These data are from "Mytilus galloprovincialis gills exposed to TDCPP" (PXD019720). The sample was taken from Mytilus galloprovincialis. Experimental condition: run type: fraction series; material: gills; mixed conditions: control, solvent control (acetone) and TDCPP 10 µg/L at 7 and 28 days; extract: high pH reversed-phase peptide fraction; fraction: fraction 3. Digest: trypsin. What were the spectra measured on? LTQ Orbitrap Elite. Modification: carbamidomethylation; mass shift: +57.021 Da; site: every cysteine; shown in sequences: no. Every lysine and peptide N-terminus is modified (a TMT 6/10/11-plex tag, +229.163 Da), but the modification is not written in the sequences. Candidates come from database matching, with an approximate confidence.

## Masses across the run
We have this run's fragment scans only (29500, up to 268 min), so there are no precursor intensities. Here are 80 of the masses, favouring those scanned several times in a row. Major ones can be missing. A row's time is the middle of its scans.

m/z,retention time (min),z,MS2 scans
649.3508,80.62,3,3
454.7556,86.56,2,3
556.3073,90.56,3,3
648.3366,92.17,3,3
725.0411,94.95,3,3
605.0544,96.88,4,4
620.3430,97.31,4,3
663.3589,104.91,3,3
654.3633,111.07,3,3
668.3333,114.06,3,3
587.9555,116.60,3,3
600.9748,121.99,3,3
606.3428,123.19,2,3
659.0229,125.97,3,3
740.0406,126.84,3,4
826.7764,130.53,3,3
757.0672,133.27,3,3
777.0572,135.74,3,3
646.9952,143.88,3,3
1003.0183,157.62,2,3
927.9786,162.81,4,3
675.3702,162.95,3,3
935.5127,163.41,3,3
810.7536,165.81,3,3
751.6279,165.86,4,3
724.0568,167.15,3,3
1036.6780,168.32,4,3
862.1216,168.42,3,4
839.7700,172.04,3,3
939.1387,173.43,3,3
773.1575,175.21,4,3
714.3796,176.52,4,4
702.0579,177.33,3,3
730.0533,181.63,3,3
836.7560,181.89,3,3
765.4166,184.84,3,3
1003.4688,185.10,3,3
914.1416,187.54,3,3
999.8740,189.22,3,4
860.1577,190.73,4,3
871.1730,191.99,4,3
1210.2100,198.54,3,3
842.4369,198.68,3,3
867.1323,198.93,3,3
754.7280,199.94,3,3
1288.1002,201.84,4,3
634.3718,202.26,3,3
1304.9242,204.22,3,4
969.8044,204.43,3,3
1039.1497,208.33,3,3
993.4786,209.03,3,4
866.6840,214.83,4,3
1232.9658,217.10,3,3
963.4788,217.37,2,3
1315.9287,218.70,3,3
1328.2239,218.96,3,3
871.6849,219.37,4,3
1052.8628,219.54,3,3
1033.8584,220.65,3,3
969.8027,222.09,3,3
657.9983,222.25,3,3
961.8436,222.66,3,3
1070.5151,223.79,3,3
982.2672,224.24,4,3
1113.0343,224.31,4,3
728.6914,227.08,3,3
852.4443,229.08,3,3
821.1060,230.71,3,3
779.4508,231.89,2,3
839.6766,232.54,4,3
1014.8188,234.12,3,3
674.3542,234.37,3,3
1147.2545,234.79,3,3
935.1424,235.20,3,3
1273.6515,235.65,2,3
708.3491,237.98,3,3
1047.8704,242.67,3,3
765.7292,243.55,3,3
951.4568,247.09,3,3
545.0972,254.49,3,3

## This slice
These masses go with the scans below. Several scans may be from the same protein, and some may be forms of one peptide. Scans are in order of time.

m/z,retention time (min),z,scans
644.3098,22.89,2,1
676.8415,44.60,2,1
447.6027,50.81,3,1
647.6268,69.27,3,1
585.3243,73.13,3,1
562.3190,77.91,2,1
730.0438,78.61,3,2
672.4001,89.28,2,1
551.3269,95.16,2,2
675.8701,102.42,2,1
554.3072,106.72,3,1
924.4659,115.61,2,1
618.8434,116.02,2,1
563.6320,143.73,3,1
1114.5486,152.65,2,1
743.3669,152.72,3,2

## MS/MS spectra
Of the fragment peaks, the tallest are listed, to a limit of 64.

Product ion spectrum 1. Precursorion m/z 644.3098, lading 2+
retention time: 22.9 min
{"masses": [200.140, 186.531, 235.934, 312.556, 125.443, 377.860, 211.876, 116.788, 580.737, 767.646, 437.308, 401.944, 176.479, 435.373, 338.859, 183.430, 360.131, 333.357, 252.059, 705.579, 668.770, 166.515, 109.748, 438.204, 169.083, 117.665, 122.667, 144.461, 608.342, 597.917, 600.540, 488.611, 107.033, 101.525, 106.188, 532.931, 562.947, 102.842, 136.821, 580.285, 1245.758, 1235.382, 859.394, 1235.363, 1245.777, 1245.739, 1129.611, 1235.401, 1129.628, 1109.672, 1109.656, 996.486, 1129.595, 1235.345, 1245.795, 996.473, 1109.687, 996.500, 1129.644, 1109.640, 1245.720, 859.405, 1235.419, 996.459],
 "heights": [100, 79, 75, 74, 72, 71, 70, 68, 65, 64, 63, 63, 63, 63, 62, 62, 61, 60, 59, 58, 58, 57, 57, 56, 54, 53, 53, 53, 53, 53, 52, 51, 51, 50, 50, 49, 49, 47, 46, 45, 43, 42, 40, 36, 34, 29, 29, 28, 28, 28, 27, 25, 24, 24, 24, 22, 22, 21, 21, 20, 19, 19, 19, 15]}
Shortlist: no reliable match

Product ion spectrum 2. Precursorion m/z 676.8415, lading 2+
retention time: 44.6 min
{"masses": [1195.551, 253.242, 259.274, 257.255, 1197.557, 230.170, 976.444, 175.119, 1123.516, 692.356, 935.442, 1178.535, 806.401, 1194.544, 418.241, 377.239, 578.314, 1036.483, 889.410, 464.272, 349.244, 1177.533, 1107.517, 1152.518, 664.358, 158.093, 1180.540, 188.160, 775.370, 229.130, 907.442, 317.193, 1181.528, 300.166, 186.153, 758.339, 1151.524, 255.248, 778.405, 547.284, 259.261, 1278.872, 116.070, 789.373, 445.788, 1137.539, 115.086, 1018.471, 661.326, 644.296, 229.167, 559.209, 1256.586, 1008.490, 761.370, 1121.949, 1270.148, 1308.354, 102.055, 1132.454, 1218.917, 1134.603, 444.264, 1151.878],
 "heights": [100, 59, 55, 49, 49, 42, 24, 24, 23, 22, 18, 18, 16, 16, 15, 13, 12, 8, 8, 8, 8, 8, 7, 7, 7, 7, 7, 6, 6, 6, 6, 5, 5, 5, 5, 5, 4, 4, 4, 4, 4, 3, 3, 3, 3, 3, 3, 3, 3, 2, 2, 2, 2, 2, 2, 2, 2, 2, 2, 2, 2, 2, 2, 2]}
Shortlist:
#1 FSNNNETAAR, probability 99%
Protein: Dynein light chain (MGAL_10B041678, A0A8B6BWM0)
Peak annotations: 230.170 whole tag, 976.444 y9, 175.119 y1, 692.356 b4, 935.442 b6, 806.401 b5, 418.241 y4, 377.239 b1, 578.314 b3, 1036.483 b7, 889.410 y8, 464.272 b2, 349.244 a1, 1107.517 b8, 664.358 a4, 158.093 y1-17, 775.370 y7, 229.130 y2-17, 907.442 a6, 317.193 y3, 300.166 y3-17, 758.339 y7-17, 778.405 a5, 547.284 y5, 789.373 b5-17, 1018.471 b7-18, 661.326 y6, 644.296 y6-17, 1008.490 a7, 102.055 E immonium

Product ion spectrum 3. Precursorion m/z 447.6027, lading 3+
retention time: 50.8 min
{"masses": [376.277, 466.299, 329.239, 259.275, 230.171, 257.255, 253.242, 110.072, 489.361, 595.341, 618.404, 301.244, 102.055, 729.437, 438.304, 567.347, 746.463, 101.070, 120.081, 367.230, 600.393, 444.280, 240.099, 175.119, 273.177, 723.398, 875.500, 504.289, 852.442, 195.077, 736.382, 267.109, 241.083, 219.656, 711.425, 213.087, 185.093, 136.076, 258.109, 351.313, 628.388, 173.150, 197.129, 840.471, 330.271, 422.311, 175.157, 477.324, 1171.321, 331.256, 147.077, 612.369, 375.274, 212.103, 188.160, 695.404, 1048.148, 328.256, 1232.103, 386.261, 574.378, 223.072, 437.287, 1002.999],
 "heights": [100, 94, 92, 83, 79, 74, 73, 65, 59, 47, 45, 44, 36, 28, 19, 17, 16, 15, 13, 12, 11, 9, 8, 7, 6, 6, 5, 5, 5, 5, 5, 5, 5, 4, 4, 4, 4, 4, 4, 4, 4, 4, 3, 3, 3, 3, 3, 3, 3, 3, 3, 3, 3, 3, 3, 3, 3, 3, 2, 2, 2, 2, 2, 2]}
Shortlist:
#1 VHEQELK, probability 99%
Protein: Uncharacterized protein (MGAL_10B066059, A0A8B6BJB1)
Peak annotations: 376.277 y1, 466.299 b2, 329.239 b1, 230.171 whole tag, 110.072 H immonium, 489.361 y2, 595.341 b3, 618.404 y3, 301.244 a1, 102.055 E immonium, 729.437 y4-17, 438.304 a2, 567.347 a3, 746.463 y4, 101.070 Q immonium, 600.393 y3-18, 240.099 int. EQ-18, 723.398 b4, 875.500 y5, 852.442 b5, 267.109 int. HE, 258.109 int. EQ, 695.404 a4

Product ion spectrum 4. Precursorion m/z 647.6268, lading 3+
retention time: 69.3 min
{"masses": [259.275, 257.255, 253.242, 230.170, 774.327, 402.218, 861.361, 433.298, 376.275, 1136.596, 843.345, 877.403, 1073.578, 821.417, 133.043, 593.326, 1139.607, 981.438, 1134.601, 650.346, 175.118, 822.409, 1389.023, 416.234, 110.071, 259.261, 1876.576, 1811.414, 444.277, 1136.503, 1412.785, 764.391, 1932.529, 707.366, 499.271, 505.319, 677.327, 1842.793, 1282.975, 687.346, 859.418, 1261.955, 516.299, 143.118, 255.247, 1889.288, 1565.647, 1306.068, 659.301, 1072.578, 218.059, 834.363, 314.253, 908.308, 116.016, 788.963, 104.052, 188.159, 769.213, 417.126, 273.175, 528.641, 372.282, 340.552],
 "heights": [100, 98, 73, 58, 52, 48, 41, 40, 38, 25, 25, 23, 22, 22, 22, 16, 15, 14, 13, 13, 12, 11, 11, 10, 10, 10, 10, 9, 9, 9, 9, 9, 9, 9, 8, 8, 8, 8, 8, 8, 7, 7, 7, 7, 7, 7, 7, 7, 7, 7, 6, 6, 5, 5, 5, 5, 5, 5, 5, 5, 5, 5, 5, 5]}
Shortlist:
#1 GDPCDSVCGGGGCGK, probability 99%
Protein: Laminin, beta 1 (MGAL_10B068290, A0A8B6D042)
Peak annotations: 230.170 whole tag, 774.327 b5, 402.218 b2, 861.361 b6, 433.298 y2, 376.275 y1, 843.345 b6-18, 821.417 y7, 133.043 C(cam) immonium, 593.326 y3, 981.438 y8, 650.346 y4, 764.391 y6, 707.366 y5, 499.271 b3, 659.301 b4

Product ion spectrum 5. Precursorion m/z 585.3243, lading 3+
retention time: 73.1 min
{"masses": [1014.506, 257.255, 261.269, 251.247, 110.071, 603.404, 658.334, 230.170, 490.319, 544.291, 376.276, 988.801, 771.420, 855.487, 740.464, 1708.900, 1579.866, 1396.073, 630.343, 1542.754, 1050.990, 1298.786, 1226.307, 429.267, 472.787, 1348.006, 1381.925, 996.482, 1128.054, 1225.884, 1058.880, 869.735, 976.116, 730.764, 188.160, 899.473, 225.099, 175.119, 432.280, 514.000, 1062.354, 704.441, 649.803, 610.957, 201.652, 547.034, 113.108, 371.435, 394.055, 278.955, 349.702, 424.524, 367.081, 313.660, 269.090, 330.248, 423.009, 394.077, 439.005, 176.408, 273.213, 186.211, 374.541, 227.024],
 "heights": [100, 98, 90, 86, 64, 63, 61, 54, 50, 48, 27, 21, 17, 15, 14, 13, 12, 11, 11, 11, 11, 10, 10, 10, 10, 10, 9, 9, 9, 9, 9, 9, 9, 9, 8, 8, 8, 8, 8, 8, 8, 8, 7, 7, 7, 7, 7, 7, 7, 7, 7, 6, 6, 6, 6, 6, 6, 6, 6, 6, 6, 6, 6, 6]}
Shortlist:
#1 AQDNLQDHLNK, probability 99%
Protein: Spectrin beta (MGAL_10B018928, A0A8B6F9T9)
Peak annotations: 1014.506 b7, 110.071 H immonium, 603.404 y3, 658.334 b4, 230.170 whole tag, 490.319 y2, 544.291 b3, 376.276 y1, 771.420 b5, 855.487 y5, 740.464 y4, 630.343 a4, 429.267 b2, 996.482 b7-18, 899.473 b6, 273.213 a1

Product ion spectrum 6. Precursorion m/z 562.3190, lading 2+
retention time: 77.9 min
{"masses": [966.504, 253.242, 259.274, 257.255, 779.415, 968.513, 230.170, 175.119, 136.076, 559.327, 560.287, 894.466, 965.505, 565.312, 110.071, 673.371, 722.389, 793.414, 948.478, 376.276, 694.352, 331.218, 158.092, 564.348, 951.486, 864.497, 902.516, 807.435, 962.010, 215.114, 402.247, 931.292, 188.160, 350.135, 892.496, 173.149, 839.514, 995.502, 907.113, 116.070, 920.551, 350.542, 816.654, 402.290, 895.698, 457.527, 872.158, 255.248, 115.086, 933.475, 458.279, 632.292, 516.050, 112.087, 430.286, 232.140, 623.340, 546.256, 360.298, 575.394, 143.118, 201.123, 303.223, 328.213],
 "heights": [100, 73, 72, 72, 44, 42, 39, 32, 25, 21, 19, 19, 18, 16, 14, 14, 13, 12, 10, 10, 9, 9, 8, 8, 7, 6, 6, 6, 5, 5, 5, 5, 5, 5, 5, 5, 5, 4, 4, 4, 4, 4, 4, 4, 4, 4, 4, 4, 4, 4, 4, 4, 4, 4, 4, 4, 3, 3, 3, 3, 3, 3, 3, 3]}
Shortlist:
#1 TVEYGIGR, probability 99%
Protein: Uncharacterized protein (MGAL_10B066059, A0A8B6BJB1)
Peak annotations: 779.415 b5, 230.170 whole tag, 175.119 y1, 136.076 Y immonium, 559.327 b3, 565.312 y5, 722.389 b4, 793.414 y7, 694.352 y6, 331.218 b1, 158.092 y1-17, 864.497 a6, 215.114 y2-17, 402.247 y4, 350.135 int. EYG, 892.496 b6, 402.290 a2, 112.087 R-17 immonium, 430.286 b2, 232.140 y2, 303.223 a1

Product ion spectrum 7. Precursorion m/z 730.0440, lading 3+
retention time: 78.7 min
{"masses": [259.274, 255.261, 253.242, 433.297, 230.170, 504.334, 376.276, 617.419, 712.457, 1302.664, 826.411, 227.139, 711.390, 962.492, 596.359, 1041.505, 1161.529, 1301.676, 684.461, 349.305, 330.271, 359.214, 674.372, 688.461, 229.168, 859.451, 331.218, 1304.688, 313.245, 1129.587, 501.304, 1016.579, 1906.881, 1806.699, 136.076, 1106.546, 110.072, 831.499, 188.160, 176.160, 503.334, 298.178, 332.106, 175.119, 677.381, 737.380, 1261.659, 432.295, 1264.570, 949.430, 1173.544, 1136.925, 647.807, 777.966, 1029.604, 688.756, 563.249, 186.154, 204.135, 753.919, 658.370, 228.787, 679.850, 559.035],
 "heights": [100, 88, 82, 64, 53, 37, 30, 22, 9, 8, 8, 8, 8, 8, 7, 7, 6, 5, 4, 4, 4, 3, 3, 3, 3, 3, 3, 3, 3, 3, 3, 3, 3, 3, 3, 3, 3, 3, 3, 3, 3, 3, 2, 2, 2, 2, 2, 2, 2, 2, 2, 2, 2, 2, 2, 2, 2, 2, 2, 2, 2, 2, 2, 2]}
Shortlist:
#1 EKDNAMNTDDYGK, probability 99%
Protein: Spectrin beta (MGAL_10B018928, A0A8B6F9T9)
Peak annotations: 433.297 y2, 230.170 whole tag, 376.276 y1, 826.411 y5, 711.390 y4, 596.359 y3, 1041.505 y7, 359.214 b1, 331.218 a1, 1016.579 b5, 136.076 Y immonium, 831.499 b3, 1261.659 b7, 658.370 int. KDNA

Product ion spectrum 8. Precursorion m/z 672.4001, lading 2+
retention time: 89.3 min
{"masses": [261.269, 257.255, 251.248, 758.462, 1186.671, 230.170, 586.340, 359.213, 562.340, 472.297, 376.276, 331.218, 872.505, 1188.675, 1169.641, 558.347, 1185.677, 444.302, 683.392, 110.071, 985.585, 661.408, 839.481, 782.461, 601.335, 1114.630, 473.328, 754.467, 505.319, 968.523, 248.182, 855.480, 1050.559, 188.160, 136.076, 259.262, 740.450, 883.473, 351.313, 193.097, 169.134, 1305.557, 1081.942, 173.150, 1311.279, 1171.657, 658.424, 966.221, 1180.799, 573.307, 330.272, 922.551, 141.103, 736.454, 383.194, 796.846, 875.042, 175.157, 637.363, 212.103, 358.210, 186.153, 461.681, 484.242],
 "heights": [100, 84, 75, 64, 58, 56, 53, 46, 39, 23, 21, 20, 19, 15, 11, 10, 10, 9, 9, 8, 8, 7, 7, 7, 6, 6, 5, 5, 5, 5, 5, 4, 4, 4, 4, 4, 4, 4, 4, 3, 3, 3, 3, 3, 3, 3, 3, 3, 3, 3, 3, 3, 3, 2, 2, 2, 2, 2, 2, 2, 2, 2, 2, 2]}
Shortlist:
#1 ELNPVGEK, probability 99%
Protein: Spectrin beta (MGAL_10B018928, A0A8B6F9T9)
Peak annotations: 758.462 y5, 230.170 whole tag, 586.340 b3, 359.213 b1, 562.340 y3, 472.297 b2, 376.276 y1, 331.218 a1, 872.505 y6, 558.347 a3, 444.302 a2, 683.392 b4, 985.585 y7, 661.408 y4, 839.481 b6, 782.461 b5, 754.467 a5, 505.319 y2, 968.523 b7, 855.480 y6-17, 740.450 y5-18, 383.194 int. PVGE, 212.103 int. NP

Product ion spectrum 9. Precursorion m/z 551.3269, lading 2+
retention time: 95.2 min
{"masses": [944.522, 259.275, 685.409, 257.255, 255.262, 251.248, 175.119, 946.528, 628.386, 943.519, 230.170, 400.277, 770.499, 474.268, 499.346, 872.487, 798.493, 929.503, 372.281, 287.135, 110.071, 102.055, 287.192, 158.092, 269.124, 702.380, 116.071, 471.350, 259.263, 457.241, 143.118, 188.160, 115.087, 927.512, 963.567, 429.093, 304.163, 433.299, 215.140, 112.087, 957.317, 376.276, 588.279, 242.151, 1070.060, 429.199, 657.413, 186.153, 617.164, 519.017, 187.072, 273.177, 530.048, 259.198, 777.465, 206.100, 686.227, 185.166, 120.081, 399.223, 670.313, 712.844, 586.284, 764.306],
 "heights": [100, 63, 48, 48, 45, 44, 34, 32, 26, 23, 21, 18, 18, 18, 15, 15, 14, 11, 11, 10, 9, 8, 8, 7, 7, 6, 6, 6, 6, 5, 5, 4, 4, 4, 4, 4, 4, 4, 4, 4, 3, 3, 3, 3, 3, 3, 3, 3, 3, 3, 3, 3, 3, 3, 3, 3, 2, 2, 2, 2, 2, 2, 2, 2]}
Shortlist:
#1 GLVEGLER, probability 99%
Protein: Katanin p60 ATPase-containing subunit A1 (MGAL_10B073171, A0A8B6DI49)
Peak annotations: 685.409 b5, 175.119 y1, 628.386 b4, 230.170 whole tag, 400.277 b2, 770.499 a6, 474.268 y4, 499.346 b3, 798.493 b6, 372.281 a2, 287.135 y2-17, 102.055 E immonium, 287.192 b1, 158.092 y1-17, 702.380 y6, 471.350 a3, 457.241 y4-17, 304.163 y2, 112.087 R-17 immonium, 429.199 int. EGLE, 657.413 a5, 259.198 a1, 399.223 int. LVEG, 586.284 y5-17

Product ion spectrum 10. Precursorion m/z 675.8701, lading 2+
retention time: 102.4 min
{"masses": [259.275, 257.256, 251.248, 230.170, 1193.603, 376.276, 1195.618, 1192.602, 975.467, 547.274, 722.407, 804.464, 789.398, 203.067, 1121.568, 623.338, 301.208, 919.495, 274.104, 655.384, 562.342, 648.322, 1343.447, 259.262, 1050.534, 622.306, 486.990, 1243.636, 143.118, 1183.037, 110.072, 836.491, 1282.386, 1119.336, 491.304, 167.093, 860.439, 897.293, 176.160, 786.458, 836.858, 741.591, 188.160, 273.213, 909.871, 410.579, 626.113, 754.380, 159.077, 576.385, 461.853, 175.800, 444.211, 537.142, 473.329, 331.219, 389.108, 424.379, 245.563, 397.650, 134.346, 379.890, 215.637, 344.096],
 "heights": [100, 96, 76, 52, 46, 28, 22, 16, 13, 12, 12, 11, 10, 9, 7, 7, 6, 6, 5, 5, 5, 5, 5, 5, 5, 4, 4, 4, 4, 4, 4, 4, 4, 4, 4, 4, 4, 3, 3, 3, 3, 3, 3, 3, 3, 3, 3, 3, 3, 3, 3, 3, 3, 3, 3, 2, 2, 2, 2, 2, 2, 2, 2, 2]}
Shortlist:
#1 AMDELADK, probability 99%
Protein: Spectrin beta (MGAL_10B018928, A0A8B6F9T9)
Peak annotations: 230.170 whole tag, 376.276 y1, 975.467 b7, 547.274 b3, 804.464 y5, 789.398 b5, 301.208 b1, 919.495 y6, 562.342 y3, 1050.534 y7, 491.304 y2, 860.439 b6, 786.458 y5-18, 273.213 a1

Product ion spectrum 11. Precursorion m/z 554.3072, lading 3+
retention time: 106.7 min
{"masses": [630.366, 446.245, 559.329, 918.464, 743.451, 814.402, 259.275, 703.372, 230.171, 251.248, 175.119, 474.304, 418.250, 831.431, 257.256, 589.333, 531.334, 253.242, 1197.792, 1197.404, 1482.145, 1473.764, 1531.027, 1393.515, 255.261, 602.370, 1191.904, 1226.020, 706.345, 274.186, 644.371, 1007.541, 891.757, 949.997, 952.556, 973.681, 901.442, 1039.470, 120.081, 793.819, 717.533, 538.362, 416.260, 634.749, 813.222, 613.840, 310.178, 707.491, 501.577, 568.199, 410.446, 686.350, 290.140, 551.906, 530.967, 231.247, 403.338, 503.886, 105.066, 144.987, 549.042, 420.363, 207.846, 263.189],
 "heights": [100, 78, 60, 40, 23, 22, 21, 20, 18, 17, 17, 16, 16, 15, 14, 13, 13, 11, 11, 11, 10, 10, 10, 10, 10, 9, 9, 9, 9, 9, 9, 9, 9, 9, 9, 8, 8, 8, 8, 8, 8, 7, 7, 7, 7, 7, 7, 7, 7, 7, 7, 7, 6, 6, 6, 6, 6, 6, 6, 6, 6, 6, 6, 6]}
Shortlist:
#1 SEIALSQNDSIVR, probability 99%
Protein: Arp2/3 complex 41 kDa subunit (MGAL_10B001412, A0A8B6FA18)
Peak annotations: 630.366 b4, 446.245 b2, 559.329 b3, 918.464 y8, 743.451 b5, 814.402 y7-17, 703.372 y6, 230.171 whole tag, 175.119 y1, 474.304 y4, 418.250 a2, 831.431 y7, 589.333 y5, 531.334 a3, 602.370 a4, 274.186 y2, 901.442 y8-17, 686.350 y6-17

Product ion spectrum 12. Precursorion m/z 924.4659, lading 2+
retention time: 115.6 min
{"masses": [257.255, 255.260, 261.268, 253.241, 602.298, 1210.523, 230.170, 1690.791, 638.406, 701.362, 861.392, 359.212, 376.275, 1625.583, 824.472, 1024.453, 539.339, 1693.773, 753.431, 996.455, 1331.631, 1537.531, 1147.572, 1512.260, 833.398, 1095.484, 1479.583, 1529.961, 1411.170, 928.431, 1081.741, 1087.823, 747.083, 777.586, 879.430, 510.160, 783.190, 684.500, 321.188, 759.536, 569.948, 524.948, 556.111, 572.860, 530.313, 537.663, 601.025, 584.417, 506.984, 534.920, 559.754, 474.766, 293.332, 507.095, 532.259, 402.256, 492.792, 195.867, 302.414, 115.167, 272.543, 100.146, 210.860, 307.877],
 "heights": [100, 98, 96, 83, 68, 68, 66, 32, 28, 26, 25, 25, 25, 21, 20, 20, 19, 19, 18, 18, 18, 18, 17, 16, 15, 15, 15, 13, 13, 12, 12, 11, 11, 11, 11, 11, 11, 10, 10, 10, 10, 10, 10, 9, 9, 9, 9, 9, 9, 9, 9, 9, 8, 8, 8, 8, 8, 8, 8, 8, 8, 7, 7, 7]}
Shortlist:
#1 EAGDVCYADVYK, probability 99%
Protein: Splicing factor, arginine/serine-rich 1/9 (MGAL_10B015778, A0A8B6C5Q8)
Peak annotations: 602.298 b4, 1210.523 b9, 230.170 whole tag, 638.406 y3, 701.362 b5, 861.392 b6, 359.212 b1, 376.275 y1, 824.472 y5, 1024.453 b7, 539.339 y2, 753.431 y4, 1147.572 y7, 833.398 a6, 1095.484 b8, 402.256 a2

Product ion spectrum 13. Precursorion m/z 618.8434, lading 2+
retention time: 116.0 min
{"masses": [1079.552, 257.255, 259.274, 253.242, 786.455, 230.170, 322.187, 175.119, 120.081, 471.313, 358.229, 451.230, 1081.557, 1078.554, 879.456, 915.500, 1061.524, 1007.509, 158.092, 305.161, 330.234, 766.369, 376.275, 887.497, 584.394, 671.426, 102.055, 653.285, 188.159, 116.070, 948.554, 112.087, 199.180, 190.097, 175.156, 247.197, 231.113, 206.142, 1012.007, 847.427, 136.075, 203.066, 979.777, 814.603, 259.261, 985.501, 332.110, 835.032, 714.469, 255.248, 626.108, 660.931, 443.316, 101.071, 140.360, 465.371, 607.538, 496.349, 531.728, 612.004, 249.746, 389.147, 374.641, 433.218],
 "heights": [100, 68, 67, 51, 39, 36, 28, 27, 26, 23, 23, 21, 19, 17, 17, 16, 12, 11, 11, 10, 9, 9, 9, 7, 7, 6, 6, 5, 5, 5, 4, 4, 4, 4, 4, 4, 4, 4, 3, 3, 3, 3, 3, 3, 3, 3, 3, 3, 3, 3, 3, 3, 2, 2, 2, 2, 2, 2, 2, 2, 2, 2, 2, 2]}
Shortlist:
#1 QLLSDEFR, probability 99%
Protein: Laminin, beta 1 (MGAL_10B068290, A0A8B6D042)
Peak annotations: 786.455 b5, 230.170 whole tag, 322.187 y2, 175.119 y1, 120.081 F immonium, 471.313 b2, 358.229 b1, 451.230 y3, 879.456 y7, 915.500 b6, 158.092 y1-17, 305.161 y2-17, 330.234 a1, 766.369 y6, 584.394 b3, 671.426 b4, 102.055 E immonium, 653.285 y5, 112.087 R-17 immonium, 332.110 int. SDE, 443.316 a2, 101.071 Q immonium, 433.218 y3-18

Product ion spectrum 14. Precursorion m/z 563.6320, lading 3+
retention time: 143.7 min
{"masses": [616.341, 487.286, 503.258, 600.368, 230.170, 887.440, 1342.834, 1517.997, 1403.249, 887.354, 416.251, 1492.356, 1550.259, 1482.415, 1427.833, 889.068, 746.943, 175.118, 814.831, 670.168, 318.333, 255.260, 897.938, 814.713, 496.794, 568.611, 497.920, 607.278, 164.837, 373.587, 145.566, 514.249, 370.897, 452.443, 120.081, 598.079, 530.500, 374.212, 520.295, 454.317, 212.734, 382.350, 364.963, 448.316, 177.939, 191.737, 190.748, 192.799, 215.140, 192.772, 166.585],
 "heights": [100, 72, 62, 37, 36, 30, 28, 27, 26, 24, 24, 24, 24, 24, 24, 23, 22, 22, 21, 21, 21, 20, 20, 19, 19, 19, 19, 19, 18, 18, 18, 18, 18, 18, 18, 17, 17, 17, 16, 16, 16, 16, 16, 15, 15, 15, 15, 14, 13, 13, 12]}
Shortlist:
#1 WAIGDDSVIEQAR, probability 99%
Protein: Uncharacterized protein (MGAL_10B052987, A0A8B6D0G2)
Peak annotations: 616.341 y5, 487.286 b2, 503.258 y4, 600.368 b3, 230.170 whole tag, 887.440 b6, 416.251 b1, 175.118 y1, 374.212 y3

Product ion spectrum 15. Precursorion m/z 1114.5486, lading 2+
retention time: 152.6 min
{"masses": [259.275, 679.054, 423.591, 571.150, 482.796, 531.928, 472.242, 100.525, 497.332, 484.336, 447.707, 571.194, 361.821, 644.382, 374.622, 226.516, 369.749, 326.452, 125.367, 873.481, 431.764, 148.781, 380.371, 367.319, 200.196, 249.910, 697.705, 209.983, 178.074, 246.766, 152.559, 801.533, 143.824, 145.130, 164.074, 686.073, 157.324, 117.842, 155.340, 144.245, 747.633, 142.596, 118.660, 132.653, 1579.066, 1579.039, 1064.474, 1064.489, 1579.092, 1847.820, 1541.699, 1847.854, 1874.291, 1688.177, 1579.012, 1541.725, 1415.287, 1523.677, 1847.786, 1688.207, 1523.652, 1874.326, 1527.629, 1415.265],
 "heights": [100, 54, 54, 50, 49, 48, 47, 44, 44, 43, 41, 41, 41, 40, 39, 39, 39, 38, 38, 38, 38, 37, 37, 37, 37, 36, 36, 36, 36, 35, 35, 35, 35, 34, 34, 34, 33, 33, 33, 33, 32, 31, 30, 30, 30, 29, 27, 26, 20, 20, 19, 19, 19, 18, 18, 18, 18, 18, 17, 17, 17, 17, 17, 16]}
Shortlist:
#1 ESQLSVYQPELQDFCR, probability 60%
#2 none of these, probability 40%
Protein: Laminin, beta 1 (MGAL_10B068290, A0A8B6D042), if the peptide is right
Peak annotations: 873.481 b6, 1064.489 y8, 1541.699 y12, 1523.677 y12-18

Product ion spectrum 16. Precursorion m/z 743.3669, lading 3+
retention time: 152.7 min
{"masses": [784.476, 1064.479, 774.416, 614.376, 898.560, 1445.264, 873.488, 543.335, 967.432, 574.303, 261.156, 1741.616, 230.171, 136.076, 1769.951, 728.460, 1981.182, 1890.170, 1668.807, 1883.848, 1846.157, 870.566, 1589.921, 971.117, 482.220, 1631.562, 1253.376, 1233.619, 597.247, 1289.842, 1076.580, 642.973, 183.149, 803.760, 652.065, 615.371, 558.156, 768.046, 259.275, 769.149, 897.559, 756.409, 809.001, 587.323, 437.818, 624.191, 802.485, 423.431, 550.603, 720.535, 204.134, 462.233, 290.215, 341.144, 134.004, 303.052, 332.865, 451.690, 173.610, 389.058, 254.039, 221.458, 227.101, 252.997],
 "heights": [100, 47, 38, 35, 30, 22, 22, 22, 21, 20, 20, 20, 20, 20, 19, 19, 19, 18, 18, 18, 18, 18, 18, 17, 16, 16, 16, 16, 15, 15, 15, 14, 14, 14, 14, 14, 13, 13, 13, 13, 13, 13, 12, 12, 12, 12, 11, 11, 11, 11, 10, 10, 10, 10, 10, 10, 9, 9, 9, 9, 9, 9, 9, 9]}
Shortlist:
#1 ESQLSVYQPELQDFCR, probability 90%
Protein: Laminin, beta 1 (MGAL_10B068290, A0A8B6D042)
Peak annotations: 1064.479 y8, 774.416 b5, 873.488 b6, 967.432 y7, 574.303 b3, 230.171 whole tag, 136.076 Y immonium, 482.220 y3, 597.247 y4, 756.409 b5-18

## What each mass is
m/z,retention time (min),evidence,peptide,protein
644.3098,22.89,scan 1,unknown,-
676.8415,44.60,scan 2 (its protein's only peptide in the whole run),FSNNNETAAR,Dynein light chain (A0A8B6BWM0) (rests on one peptide)
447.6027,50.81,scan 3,VHEQELK,Uncharacterized protein (A0A8B6BJB1)
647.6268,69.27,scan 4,GDPCDSVCGGGGCGK,"Laminin, beta 1 (A0A8B6D042)"
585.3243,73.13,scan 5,AQDNLQDHLNK,Spectrin beta (A0A8B6F9T9)
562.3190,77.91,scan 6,TVEYGIGR,Uncharacterized protein (A0A8B6BJB1)
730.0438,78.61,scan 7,EKDNAMNTDDYGK,Spectrin beta (A0A8B6F9T9)
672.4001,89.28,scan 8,ELNPVGEK,Spectrin beta (A0A8B6F9T9)
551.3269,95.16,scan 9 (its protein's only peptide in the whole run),GLVEGLER,Katanin p60 ATPase-containing subunit A1 (A0A8B6DI49) (rests on one peptide)
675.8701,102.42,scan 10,AMDELADK,Spectrin beta (A0A8B6F9T9)
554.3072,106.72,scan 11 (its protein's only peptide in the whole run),SEIALSQNDSIVR,Arp2/3 complex 41 kDa subunit (A0A8B6FA18) (rests on one peptide)
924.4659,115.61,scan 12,EAGDVCYADVYK,"Splicing factor, arginine/serine-rich 1/9 (A0A8B6C5Q8)"
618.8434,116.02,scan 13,QLLSDEFR,"Laminin, beta 1 (A0A8B6D042)"
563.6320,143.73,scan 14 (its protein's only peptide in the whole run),WAIGDDSVIEQAR,Uncharacterized protein (A0A8B6D0G2) (rests on one peptide)
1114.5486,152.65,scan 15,ESQLSVYQPELQDFCR (uncertain),"Laminin, beta 1 (A0A8B6D042), if the peptide is right"
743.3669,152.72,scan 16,ESQLSVYQPELQDFCR,"Laminin, beta 1 (A0A8B6D042)"

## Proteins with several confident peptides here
- Scans 3 and 6: 2 peptides of Uncharacterized protein (MGAL_10B066059, A0A8B6BJB1). These scans cover residues 70-77 and 286-292 of its 631 residues.
- Scans 4, 13 and 16: 3 peptides of Laminin, beta 1 (MGAL_10B068290, A0A8B6D042). These scans cover residues 729-744, 1239-1246 and 1384-1398 of its 1761 residues. Scan 15 may belong here too.
- Scans 5, 7, 8 and 10: 4 peptides of Spectrin beta (MGAL_10B018928, A0A8B6F9T9). These scans cover residues 1076-1088, 1106-1113, 1327-1334 and 1772-1782 of its 2377 residues.